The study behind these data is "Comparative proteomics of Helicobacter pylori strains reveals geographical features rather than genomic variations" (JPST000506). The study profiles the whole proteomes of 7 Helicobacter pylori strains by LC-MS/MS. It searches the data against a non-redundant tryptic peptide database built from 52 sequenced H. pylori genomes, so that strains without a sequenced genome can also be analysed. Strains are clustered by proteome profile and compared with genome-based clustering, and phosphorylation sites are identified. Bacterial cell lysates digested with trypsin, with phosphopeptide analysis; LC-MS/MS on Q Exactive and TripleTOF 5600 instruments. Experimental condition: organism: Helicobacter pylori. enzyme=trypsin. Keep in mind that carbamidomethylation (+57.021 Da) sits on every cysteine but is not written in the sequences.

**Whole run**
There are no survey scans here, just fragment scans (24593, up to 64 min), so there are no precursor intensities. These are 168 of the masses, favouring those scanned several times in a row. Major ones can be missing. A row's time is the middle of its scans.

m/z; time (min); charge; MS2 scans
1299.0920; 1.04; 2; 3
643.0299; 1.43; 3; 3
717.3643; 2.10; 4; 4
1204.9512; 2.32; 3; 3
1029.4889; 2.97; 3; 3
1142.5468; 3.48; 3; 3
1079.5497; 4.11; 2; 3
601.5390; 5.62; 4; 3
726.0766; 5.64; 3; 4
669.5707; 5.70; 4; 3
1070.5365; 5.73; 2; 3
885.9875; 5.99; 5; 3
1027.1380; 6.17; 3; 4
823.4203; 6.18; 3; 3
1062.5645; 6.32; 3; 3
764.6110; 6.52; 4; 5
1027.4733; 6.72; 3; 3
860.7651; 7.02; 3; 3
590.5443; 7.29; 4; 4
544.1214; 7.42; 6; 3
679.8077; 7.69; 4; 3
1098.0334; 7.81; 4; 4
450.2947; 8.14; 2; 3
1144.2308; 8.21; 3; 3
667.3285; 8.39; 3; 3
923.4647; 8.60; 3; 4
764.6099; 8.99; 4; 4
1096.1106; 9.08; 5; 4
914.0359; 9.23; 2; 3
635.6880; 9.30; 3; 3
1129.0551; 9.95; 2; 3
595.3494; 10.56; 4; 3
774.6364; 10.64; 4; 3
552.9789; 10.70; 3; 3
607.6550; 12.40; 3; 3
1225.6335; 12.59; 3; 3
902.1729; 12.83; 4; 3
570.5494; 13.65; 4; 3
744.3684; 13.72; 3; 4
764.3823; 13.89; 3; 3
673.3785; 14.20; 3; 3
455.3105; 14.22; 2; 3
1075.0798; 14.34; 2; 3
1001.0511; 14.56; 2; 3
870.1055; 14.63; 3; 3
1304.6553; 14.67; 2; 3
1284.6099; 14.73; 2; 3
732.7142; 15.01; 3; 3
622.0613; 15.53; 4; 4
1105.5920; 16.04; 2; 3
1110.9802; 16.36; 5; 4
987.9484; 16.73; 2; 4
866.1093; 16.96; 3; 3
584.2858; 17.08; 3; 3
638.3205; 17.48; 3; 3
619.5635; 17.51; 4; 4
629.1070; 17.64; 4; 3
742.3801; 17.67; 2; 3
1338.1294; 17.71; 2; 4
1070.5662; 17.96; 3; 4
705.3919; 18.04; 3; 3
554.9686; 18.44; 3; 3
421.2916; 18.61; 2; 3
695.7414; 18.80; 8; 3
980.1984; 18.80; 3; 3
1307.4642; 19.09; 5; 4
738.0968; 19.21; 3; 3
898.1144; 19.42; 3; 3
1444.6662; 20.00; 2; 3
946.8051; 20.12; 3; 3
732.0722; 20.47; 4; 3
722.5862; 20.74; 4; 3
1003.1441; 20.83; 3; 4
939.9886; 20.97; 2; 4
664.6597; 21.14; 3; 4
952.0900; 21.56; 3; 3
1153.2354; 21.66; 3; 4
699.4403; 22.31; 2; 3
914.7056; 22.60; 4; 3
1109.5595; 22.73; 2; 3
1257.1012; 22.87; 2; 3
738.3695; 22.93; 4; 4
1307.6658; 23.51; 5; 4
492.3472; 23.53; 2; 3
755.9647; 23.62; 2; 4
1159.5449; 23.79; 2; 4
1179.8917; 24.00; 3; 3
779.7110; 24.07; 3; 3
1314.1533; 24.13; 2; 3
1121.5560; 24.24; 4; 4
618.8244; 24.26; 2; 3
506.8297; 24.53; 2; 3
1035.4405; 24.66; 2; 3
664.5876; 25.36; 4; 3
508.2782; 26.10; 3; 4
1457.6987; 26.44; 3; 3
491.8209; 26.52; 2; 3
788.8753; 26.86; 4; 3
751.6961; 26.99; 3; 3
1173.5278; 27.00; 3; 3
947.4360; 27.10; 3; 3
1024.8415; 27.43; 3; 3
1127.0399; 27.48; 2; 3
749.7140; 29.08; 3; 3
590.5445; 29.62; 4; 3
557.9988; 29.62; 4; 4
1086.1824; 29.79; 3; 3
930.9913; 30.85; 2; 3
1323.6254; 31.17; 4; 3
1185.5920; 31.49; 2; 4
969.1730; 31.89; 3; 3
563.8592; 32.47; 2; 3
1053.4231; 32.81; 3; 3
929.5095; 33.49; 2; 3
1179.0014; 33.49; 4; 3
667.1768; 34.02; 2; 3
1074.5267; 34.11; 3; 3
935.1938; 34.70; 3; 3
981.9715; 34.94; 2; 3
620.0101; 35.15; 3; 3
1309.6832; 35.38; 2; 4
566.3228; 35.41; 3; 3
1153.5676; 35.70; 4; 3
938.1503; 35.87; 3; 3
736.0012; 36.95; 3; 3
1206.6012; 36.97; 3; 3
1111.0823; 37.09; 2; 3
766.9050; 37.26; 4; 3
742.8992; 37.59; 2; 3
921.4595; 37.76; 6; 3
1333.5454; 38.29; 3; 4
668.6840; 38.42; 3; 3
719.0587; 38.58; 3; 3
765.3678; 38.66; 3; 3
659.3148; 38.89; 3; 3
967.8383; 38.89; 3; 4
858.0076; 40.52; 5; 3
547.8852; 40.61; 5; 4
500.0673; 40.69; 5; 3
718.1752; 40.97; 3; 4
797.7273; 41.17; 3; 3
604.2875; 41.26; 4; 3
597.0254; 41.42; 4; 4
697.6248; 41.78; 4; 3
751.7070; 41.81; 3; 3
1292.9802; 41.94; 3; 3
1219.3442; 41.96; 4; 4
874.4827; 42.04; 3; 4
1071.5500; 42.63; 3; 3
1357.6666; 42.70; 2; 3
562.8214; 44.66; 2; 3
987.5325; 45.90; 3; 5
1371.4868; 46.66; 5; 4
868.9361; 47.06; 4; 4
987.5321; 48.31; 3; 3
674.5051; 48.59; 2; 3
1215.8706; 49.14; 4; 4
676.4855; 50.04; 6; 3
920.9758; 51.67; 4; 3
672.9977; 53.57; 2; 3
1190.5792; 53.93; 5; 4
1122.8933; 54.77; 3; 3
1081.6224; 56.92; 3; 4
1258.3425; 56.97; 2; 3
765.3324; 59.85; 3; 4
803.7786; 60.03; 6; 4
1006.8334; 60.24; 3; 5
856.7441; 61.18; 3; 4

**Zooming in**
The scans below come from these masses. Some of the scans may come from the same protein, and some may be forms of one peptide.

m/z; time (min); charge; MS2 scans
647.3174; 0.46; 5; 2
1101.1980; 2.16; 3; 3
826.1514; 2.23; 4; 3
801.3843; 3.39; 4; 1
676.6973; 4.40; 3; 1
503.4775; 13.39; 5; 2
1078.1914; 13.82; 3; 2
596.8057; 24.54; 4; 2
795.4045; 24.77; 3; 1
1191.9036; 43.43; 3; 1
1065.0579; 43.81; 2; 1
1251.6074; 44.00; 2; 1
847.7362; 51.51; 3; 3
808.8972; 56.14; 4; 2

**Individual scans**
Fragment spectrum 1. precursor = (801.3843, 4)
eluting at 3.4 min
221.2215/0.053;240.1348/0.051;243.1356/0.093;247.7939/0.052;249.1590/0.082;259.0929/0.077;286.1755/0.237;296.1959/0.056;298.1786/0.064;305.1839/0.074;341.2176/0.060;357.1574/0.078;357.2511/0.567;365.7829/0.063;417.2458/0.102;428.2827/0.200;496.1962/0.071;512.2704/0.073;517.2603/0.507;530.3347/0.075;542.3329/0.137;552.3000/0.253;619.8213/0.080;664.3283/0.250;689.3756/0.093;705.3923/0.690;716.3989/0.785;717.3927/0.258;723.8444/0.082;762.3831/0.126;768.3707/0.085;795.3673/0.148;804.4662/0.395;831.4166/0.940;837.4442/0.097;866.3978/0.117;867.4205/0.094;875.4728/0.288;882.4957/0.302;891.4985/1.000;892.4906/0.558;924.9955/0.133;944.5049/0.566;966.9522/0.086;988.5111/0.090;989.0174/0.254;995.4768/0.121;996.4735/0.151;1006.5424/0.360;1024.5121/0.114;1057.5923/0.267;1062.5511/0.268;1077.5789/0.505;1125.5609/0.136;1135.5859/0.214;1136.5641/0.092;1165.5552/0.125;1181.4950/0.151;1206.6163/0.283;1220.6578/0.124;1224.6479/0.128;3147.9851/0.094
Ion assignments: y3 +GTK at 305.1839, y5 +PD at 517.2603, y6 +F at 664.3283, y7 +M at 795.3673, y8 +A at 866.3978, y11 +GIE at 1165.5552, y18^2 at 966.9522
Likeliest peptide: TLLNPDDVMDGVASMIHEVGIEAMFPDGTK (possible)
Protein: a variant or close relative of Urease subunit alpha (ureA, P14916), if the peptide is right

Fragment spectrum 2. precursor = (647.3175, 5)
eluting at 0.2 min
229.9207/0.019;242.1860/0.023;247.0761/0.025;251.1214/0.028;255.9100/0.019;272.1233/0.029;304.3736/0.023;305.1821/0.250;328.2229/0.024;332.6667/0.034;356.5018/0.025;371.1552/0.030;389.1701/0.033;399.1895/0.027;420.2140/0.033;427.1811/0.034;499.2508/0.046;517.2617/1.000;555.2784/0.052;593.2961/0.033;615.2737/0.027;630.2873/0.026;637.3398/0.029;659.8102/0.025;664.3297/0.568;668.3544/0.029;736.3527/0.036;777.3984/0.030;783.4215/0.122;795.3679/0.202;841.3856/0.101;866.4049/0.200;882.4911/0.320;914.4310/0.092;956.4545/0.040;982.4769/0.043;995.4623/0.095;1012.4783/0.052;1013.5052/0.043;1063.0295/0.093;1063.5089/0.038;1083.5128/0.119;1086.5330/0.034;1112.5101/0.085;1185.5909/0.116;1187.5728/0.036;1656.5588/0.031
Ion assignments: y3 +GTK at 305.1821, y4 +D at 420.2140, y5 +P at 517.2617, y6 +F at 664.3297, y6^2 at 332.6667, y7 +M at 795.3679, y8 +A at 866.4049, y9 +E at 995.4623, b3 +TLL at 328.2229, b7 at 783.4215, b8 +V at 882.4911, b11 +MDG at 1185.5909, b11^2 at 593.2961, b20^2 at 1063.0295, y5-H2O at 499.2508, int(LK) at 242.1860, int(MD) at 247.0761, int(DGV) at 272.1233, int(PDGT) at 371.1552, int(PDDV) at 427.1811
Likeliest peptide: TLLKPDDVMDGVASM(ox)IHEVGIEAMFPDGTK (probable)
Protein: Urease subunit alpha (ureA, P14916)

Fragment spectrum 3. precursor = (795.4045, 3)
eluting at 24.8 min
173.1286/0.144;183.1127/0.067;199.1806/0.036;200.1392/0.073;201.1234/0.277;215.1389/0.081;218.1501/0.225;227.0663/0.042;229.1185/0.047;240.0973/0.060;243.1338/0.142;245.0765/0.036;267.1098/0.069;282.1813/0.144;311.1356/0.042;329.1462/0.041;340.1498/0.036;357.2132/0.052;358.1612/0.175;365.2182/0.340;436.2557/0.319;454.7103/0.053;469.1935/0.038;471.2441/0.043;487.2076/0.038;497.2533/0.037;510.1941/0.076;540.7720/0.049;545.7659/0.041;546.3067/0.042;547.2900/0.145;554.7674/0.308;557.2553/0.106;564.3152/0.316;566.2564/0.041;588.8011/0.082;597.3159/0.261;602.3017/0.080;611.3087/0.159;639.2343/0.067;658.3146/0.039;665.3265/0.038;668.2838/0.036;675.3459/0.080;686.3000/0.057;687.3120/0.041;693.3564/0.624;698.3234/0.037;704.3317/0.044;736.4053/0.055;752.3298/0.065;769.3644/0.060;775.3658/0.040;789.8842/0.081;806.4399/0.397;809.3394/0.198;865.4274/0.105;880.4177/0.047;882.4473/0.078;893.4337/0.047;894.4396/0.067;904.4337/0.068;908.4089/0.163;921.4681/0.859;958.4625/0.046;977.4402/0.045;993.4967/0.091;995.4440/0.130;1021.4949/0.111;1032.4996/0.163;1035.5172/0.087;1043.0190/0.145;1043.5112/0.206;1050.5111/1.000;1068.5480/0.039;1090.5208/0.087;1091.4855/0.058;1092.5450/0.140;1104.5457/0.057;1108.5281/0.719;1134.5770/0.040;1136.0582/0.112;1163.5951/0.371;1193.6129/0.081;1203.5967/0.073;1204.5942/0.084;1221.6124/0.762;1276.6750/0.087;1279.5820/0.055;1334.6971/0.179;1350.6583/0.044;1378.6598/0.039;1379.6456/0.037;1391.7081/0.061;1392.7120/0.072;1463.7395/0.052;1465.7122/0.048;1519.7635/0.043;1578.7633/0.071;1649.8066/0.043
Ion assignments: y2 +AK at 218.1501, y3 +F at 365.2182, y3^2 at 183.1127, y4 +A at 436.2557, y5 +Q at 564.3152, y6 +E at 693.3564, y7 +L at 806.4399, y8 +D at 921.4681, y9 +E at 1050.5111, y10 +L at 1163.5951, y11 +L at 1276.6750, y12 +D at 1391.7081, y13 +Q at 1519.7635, y15^2 +HE at 893.4337, y18^2 +GIE at 1043.0190, y19^2 +V at 1092.5450, y20^2 +S at 1136.0582, b2 +LS at 201.1234, b4 +VG at 357.2132, b7 +IEH at 736.4053, b9 +EQ at 993.4967, b9^2 at 497.2533, b10 +D at 1108.5281, b10^2 at 554.7674, b11 +L at 1221.6124, b11^2 at 611.3087, b12 +L at 1334.6971, b13 +E at 1463.7395, b14 +D at 1578.7633, b14^2 at 789.8842, y2-H2O at 200.1392, y5-NH3 at 547.2900, y6-H2O at 675.3459, y8-NH3 at 904.4337, y9-H2O at 1032.4996, b3-H2O at 282.1813, b10-H2O at 1090.5208, b10-H2O^2 at 545.7659, b11-H2O at 1203.5967, b11-NH3 at 1204.5942, b11-H2O^2 at 602.3017, a2 at 173.1286, a11 at 1193.6129, int(IE-CO) at 215.1389, int(ED-H2O) at 227.0663, int(DL) at 229.1185, int(IE) at 243.1338, int(ED) at 245.0765, int(EH) at 267.1098, int(EQA-H2O) at 311.1356, int(EQA) at 329.1462, int(LED-H2O) at 340.1498, int(LED) at 358.1612, int(DLLE) at 471.2441, int(HEQD) at 510.1941, y12 iso1 at 1392.7120
Likeliest peptide: LSVGIEHEQDLLEDLEQAFAK (confident)
Protein: Cystathionine gamma-synthase (BB451_00905, A0AB73RRE6)

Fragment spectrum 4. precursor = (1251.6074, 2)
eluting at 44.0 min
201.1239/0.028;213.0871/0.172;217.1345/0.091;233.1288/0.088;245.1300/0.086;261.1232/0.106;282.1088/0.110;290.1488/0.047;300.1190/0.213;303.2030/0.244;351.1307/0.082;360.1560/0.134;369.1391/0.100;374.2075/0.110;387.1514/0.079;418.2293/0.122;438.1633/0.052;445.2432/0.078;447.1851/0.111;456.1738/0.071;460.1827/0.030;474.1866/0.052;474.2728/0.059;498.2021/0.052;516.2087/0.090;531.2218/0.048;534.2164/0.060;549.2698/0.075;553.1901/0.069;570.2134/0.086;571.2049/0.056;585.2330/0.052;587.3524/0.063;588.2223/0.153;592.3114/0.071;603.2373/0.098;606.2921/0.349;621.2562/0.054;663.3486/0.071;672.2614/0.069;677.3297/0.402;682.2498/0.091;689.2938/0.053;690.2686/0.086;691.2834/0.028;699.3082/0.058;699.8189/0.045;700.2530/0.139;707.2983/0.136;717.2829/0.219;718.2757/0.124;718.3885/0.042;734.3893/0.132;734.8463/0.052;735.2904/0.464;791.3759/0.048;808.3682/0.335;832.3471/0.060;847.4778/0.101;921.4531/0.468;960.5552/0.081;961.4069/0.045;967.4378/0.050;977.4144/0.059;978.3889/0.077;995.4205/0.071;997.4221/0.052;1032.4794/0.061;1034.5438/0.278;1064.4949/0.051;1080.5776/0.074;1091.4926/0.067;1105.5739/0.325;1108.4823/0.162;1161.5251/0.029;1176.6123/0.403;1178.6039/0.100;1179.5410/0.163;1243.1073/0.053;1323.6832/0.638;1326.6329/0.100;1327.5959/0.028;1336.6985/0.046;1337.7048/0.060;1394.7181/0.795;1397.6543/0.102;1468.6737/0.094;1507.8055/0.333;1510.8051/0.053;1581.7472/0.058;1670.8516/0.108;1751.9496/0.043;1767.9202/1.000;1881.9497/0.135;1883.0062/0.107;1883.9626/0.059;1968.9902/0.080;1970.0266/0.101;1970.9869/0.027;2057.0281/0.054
Ion assignments: y3 +GVK at 303.2030, y4 +D at 418.2293, y5 +M at 549.2698, y6 +G at 606.2921, y7 +A at 677.3297, y8 +M at 808.3682, y9 +L at 921.4531, y10 +I at 1034.5438, y11 +A at 1105.5739, y12 +A at 1176.6123, y13 +F at 1323.6832, y14 +A at 1394.7181, y15 +L at 1507.8055, y16 +Y at 1670.8516, y17 +P at 1767.9202, y18 +N at 1881.9497, y19 +S at 1968.9902, b2 +FP at 245.1300, b3 +D at 360.1560, b4 +S at 447.1851, b5 +S at 534.2164, b6 +S at 621.2562, b7 +N at 735.2904, b8 +P at 832.3471, b9 +Y at 995.4205, b10 +L at 1108.4823, b11 +A at 1179.5410, b13 +FA at 1397.6543, b14 +A at 1468.6737, b15 +I at 1581.7472, b5-H2O at 516.2087, b6-H2O at 603.2373, b7-H2O at 717.2829, b7-NH3 at 718.2757, b9-NH3 at 978.3889, b11-H2O at 1161.5251, a2 at 217.1345, a7 at 707.2983, parent-NH3^2 at 1243.1073, int(PD) at 213.0871, int(PY-CO) at 233.1288, int(PY) at 261.1232, int(PDS-H2O) at 282.1088, int(AFA) at 290.1488, int(PDS) at 300.1190, int(PYL) at 374.2075, int(PDSS) at 387.1514, int(PYLA) at 445.2432, int(PDSSS) at 474.1866, int(PDSSSN) at 588.2223, int(PYLAF) at 592.3114, int(PYLAFA) at 663.3486
Likeliest peptide: FPDSSSNPYLAFAAILMAGMDGVK (confident)
Protein: Glutamine synthetase (glnA, P94845)

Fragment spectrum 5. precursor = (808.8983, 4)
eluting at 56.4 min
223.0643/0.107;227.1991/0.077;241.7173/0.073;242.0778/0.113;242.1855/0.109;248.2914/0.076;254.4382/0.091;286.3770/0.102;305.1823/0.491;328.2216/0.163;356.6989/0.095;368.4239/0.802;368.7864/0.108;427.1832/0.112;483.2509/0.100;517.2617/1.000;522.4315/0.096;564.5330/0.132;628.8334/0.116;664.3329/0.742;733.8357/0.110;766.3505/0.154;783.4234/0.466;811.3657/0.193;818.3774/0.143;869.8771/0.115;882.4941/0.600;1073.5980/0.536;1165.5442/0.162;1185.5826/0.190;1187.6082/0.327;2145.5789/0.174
The same neutral mass as scan 2, at another charge, but 56 min later. A modification may sit on another residue here, which would move the fragments between the two sites. Shared peaks include scan 2's b3, b7, b8, b11, y3, y5 and y6.
Ion assignments: y3 +GTK at 305.1823, y5 +PD at 517.2617, y6 +F at 664.3329, y7 +M(ox) at 811.3657, b3 +TLL at 328.2216, b7 at 783.4234, b8 +V at 882.4941, b11 +MDG at 1185.5826, int(LK) at 242.1855, int(PDDV) at 427.1832
Likeliest peptide: TLLKPDDVMDGVASMIHEVGIEAM(ox)FPDGTK (likely) / TLLKPDDVMDGVASM(ox)IHEVGIEAMFPDGTK (unlikely)
The doubt is over which residue is modified.
Protein: Urease subunit alpha (ureA, P14916)

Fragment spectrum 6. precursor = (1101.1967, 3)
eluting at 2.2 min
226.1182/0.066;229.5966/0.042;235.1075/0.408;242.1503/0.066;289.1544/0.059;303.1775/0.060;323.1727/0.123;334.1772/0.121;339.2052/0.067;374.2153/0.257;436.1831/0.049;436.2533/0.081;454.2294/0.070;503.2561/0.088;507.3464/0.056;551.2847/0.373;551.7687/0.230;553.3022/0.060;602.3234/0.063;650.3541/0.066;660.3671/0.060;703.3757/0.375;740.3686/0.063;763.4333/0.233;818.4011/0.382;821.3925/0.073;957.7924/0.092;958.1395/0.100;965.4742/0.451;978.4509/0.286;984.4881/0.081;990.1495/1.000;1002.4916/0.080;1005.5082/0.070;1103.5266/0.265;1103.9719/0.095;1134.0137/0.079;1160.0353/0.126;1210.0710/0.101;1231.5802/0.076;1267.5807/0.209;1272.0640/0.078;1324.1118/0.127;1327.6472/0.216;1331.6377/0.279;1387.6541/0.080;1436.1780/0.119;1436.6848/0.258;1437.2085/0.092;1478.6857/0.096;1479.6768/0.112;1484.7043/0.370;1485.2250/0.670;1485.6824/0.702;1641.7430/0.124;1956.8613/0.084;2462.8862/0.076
Ion assignments: y3 +GAR at 303.1775, y4 +A at 374.2153, y5 +E at 503.2561, y6 +V at 602.3234, y7 +T at 703.3757, y8 +D at 818.4011, y9 +F at 965.4742, y10^2 +H at 551.7687, y12 +TQ at 1331.6377, y13 +F at 1478.6857, y14 +Y at 1641.7430, y14^2 at 821.3925, y18^2 at 978.4509, y21^2 +LSY at 1160.0353, y25^2 at 1387.6541, y26^2 +P at 1436.1780, y27^2 +P at 1484.7043, b2 +SF at 235.1075, b3 +V at 334.1772, int(PPQ) at 323.1727, int(PQL) at 339.2052, int(PPQL) at 436.2533, int(PQLD) at 454.2294, int(PPQLD) at 551.2847, int(PPQLDV) at 650.3541, y26^2 iso1 at 1436.6848, y13 iso1 at 1479.6768
Likeliest peptide: SFVPPQLDVLSYGGAEYFTQHFDTVEAGAR (confident)
Protein: TonB-dependent receptor family protein (F7218_02790, A0A7K1NZE2)

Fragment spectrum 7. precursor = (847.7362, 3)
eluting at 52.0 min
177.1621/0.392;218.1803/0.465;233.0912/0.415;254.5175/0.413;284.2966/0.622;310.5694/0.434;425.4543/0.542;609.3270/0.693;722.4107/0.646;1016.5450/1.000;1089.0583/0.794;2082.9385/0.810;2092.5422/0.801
Ion assignments: y5 at 609.3270, y6 +I at 722.4107, y8 +FF at 1016.5450
Likeliest peptide: DSGLGDVAYFGAENEFFIFDSIK (possible)
Protein: Glutamine synthetase (glnA, P94845), if the peptide is right

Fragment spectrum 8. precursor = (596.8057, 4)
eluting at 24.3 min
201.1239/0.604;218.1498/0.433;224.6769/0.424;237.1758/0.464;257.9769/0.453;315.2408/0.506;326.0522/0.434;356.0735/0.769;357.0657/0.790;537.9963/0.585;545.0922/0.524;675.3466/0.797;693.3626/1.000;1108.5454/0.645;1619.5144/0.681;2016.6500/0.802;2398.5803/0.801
The same neutral mass as scan 3, at another charge and at about the same time. Recurring here: that scan's b2, b10, y2 and y6.
Ion assignments: y2 +AK at 218.1498, y6 at 693.3626, b2 +LS at 201.1239, b10 at 1108.5454, y6-H2O at 675.3466
Likeliest peptide: LSVGIEHEQDLLEDLEQAFAK (possible)
Protein: Cystathionine gamma-synthase (BB451_00905, A0AB73RRE6), if the peptide is right

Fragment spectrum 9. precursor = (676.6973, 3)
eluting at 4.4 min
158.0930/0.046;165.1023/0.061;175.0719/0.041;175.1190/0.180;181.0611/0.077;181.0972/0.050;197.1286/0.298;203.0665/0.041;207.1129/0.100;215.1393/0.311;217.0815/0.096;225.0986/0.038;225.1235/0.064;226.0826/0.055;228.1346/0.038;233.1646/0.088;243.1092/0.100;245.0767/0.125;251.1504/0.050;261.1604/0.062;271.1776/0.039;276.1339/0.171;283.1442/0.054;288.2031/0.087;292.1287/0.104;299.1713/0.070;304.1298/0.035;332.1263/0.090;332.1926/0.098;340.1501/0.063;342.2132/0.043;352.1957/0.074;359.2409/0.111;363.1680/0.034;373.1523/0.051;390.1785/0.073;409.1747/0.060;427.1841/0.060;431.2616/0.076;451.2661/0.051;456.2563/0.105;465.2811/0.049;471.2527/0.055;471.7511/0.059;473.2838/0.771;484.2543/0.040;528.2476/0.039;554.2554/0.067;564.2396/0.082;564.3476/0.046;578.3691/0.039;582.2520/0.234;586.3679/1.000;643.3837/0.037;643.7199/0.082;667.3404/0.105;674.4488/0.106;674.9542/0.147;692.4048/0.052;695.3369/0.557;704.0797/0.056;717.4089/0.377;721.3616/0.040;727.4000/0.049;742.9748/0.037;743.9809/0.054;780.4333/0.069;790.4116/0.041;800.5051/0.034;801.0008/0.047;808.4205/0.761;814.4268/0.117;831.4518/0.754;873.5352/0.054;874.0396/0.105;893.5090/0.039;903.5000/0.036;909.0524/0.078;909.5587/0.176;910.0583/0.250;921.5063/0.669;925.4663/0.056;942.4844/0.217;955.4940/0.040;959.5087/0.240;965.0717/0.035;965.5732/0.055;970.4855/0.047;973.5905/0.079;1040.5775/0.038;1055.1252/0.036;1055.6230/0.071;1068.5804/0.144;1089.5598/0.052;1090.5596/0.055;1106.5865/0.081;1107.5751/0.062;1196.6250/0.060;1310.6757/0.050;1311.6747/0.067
Ion assignments: no assignments
Likeliest peptide: not identified

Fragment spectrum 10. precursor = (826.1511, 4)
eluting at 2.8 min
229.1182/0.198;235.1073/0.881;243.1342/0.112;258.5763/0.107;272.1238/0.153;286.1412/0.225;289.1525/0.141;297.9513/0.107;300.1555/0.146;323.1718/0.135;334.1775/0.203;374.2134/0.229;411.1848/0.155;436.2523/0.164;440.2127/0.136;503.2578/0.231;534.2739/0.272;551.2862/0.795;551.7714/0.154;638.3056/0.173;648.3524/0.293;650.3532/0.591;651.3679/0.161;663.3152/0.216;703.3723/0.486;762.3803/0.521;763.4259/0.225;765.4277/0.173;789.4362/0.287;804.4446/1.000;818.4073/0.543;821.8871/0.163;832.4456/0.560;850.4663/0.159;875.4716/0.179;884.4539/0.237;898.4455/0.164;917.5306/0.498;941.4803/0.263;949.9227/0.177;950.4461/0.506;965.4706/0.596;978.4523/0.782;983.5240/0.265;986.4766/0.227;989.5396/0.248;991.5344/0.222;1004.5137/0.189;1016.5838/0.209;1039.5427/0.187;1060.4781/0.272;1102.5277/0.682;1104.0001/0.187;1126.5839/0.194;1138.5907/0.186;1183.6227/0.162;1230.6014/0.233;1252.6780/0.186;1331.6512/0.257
Same neutral mass as scan 6, in a different charge state. The peaks in common include that scan's y4, y5, y7, y8, y9, y10^2, y12 and y18^2.
Ion assignments: y4 at 374.2134, y5 +E at 503.2578, y7 +TV at 703.3723, y8 +D at 818.4073, y9 +F at 965.4706, y10 +H at 1102.5277, y10^2 at 551.7714, y11 +Q at 1230.6014, y12 +T at 1331.6512, y17^2 at 949.9227, y18^2 +G at 978.4523, b2 +SF at 235.1073, b3 +V at 334.1775, b8 at 884.4539, b9 +V at 983.5240, b11 +LS at 1183.6227, parent-NH3^4 at 821.8871, int(VEA) at 300.1555, int(PPQ) at 323.1718, int(PPQLD) at 551.2862, int(PPQLDV) at 650.3532
Likeliest peptide: SFVPPQLDVLSYGGAEYFTQHFDTVEAGAR (confident)
Protein: TonB-dependent receptor family protein (F7218_02790, A0A7K1NZE2)

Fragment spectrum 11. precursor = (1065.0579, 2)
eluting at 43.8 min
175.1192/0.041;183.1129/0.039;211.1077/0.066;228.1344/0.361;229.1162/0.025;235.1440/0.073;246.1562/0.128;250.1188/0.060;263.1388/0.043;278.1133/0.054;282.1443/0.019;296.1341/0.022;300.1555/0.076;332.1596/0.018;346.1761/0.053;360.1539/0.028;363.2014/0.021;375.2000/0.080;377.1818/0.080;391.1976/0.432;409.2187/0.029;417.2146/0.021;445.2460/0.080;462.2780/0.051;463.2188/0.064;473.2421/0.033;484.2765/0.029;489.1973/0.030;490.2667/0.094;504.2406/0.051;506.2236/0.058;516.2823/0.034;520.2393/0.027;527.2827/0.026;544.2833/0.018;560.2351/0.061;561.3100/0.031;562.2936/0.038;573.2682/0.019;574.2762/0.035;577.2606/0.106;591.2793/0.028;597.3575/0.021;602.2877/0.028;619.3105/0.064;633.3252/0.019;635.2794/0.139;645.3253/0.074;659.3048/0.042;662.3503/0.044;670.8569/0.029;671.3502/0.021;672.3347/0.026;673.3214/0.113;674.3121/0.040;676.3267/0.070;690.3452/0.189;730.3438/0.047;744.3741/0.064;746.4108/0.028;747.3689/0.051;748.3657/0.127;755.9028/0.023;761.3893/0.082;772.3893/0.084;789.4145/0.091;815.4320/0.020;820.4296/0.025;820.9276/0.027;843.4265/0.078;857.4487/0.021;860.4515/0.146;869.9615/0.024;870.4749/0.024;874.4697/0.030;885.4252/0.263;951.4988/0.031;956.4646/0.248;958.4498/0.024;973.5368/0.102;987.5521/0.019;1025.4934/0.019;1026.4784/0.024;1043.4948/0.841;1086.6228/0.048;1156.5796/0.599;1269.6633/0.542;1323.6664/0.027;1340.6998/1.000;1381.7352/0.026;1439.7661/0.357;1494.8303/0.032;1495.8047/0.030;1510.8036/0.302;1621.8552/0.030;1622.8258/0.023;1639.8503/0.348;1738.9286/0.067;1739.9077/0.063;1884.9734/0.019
Ion assignments: y1 +R at 175.1192, y2 +A at 246.1562, y3 +E at 375.2000, y4 +E at 504.2406, y5 +M at 635.2794, y6 +I at 748.3657, y7 +H at 885.4252, y8 +A at 956.4646, y9 +S at 1043.4948, y10 +I at 1156.5796, y11 +L at 1269.6633, y12 +A at 1340.6998, y12^2 at 670.8569, y13 +V at 1439.7661, y14 +A at 1510.8036, y14^2 at 755.9028, y15 +E at 1639.8503, y15^2 at 820.4296, y16 +V at 1738.9286, y16^2 at 869.9615, y17^2 +Y at 951.4988, b2 +LN at 228.1344, b3 +Y at 391.1976, b4 +V at 490.2667, b5 +E at 619.3105, b6 +A at 690.3452, b7 +V at 789.4145, b8 +A at 860.4515, b9 +L at 973.5368, b10 +I at 1086.6228, b14 at 1494.8303, y9-H2O at 1025.4934, y12-NH3 at 1323.6664, y15-NH3 at 1622.8258, b2-NH3 at 211.1077, b4-NH3 at 473.2421, b5-NH3 at 602.2877, b6-H2O at 672.3347, b6-NH3 at 673.3214, b7-NH3 at 772.3893, b8-NH3 at 843.4265, a3 at 363.2014, a6 at 662.3503, int(VE) at 229.1162, int(YV-CO) at 235.1440, int(NY-CO) at 250.1188, int(YV) at 263.1388, int(NY) at 278.1133, int(VEA-H2O) at 282.1443, int(SAH) at 296.1341, int(VEA) at 300.1555, int(NYV) at 377.1818, int(ISAH) at 409.2187, int(YVEA) at 463.2188, int(NYVE) at 506.2236, y15^2 iso1 at 820.9276
Likeliest peptide: LNYVEAVALISAHIMEEAR (confident)
Protein: Urease subunit alpha (ureA, P14916)

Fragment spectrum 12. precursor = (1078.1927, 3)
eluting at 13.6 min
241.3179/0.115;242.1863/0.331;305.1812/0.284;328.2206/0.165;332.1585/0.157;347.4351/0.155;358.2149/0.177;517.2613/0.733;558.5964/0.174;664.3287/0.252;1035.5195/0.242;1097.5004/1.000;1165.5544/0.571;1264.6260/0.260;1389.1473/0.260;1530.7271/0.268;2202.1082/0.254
The same neutral mass as scan 2, in a different charge state, but 13 min later. A modification may sit on another residue here, which would move the fragments between the two sites. Recurring here: that scan's b3, y3, y5 and y6.
Ion assignments: y3 +GTK at 305.1812, y5 +PD at 517.2613, y6 +F at 664.3287, y11 at 1165.5544, y12 +V at 1264.6260, y14 +HE at 1530.7271, b3 +TLL at 328.2206, int(LK) at 242.1863
Likeliest peptide: TLLKPDDVM(ox)DGVASMIHEVGIEAMFPDGTK (possible) / TLLKPDDVMDGVASM(ox)IHEVGIEAMFPDGTK (unlikely)
The doubt is over which residue is modified.
Protein: Urease subunit alpha (ureA, P14916)

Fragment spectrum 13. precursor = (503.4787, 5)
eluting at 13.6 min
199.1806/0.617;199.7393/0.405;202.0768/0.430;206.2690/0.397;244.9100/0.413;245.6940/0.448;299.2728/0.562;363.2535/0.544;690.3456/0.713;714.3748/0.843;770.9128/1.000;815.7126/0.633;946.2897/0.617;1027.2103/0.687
Ion assignments: y13^2 at 714.3748, y14^2 +I at 770.9128, b6 at 690.3456
Likeliest peptide: LNYVEAVALISAHIMEEARAGKK (possible)
Protein: Urease subunit alpha (ureA, P14916), if the peptide is right

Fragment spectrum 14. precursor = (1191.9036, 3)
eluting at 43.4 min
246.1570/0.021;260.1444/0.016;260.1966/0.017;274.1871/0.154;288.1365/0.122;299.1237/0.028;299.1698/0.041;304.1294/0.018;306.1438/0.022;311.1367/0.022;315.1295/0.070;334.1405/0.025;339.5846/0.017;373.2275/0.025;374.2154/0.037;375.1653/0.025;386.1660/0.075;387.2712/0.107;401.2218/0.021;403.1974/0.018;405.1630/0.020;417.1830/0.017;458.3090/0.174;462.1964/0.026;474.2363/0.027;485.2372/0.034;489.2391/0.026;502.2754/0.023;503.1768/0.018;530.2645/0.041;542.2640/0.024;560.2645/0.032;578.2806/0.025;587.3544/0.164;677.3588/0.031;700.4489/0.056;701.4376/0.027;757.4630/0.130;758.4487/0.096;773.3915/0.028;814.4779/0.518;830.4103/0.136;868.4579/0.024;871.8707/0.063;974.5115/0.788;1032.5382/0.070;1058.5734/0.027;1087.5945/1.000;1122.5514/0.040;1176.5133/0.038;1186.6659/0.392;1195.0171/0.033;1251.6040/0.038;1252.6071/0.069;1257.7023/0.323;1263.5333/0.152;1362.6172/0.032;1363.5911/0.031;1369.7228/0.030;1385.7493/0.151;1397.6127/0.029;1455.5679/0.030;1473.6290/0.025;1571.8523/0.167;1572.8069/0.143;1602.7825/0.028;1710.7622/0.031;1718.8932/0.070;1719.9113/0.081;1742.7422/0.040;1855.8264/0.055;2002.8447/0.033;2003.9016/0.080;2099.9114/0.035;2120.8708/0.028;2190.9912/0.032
Ion assignments: y2 +VR at 274.1871, y3 +I at 387.2712, y4 +A at 458.3090, y5 +E at 587.3544, y6 +L at 700.4489, y7 +G at 757.4630, y8 +G at 814.4779, y9 +C at 974.5115, y10 +L at 1087.5945, y11 +V at 1186.6659, y12 +A at 1257.7023, y13 +Q at 1385.7493, y15 +GE at 1571.8523, y16 +F at 1718.8932, b3 +MGV at 288.1365, b4 +L at 401.2218, b5 +E at 530.2645, b10 at 1122.5514, b11 +E at 1251.6040, b15 at 1742.7422, b15^2 at 871.8707, b16 +L at 1855.8264, b17 +F at 2002.8447, a3 at 260.1444, a4 at 373.2275, int(QAV) at 299.1698, int(GEQ) at 315.1295, int(FGE) at 334.1405, int(GEQA) at 386.1660, int(FGEQ) at 462.1964, y16 iso1 at 1719.9113
Likeliest peptide: MGVLETSFKEECESDLFGEQAVLCGGLEAIVR (confident)
Protein: Ketol-acid reductoisomerase (NADP(+)) (ilvC, O25097)

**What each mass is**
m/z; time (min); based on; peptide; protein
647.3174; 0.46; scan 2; TLLKPDDVMDGVASM(ox)IHEVGIEAMFPDGTK; ureA
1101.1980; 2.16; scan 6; SFVPPQLDVLSYGGAEYFTQHFDTVEAGAR; TonB-dependent receptor family protein (A0A7K1NZE2)
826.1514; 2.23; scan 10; SFVPPQLDVLSYGGAEYFTQHFDTVEAGAR; TonB-dependent receptor family protein (A0A7K1NZE2)
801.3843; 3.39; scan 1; TLLNPDDVMDGVASMIHEVGIEAMFPDGTK (uncertain); a variant or close relative of ureA, if the peptide is right
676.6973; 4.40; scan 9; unknown; -
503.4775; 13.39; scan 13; LNYVEAVALISAHIMEEARAGKK (uncertain); ureA, if the peptide is right
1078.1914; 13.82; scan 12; TLLKPDDVM(ox)DGVASMIHEVGIEAMFPDGTK (site uncertain); ureA
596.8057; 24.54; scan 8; LSVGIEHEQDLLEDLEQAFAK (uncertain); Cystathionine gamma-synthase (A0AB73RRE6), if the peptide is right
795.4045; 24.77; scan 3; LSVGIEHEQDLLEDLEQAFAK; Cystathionine gamma-synthase (A0AB73RRE6)
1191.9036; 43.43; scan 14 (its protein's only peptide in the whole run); MGVLETSFKEECESDLFGEQAVLCGGLEAIVR; ilvC (rests on one peptide)
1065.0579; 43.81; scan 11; LNYVEAVALISAHIMEEAR; ureA
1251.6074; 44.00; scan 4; FPDSSSNPYLAFAAILMAGMDGVK; glnA
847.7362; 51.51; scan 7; DSGLGDVAYFGAENEFFIFDSIK (uncertain); glnA, if the peptide is right
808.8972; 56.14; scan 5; TLLKPDDVMDGVASMIHEVGIEAM(ox)FPDGTK (site uncertain); ureA

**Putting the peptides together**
- Scans 2, 5, 11 and 12: 2 peptides of Urease subunit alpha (ureA, P14916). These scans cover residues 30-48 and 63-92 of its 238 residues. Scans 1 and 13 may belong here too.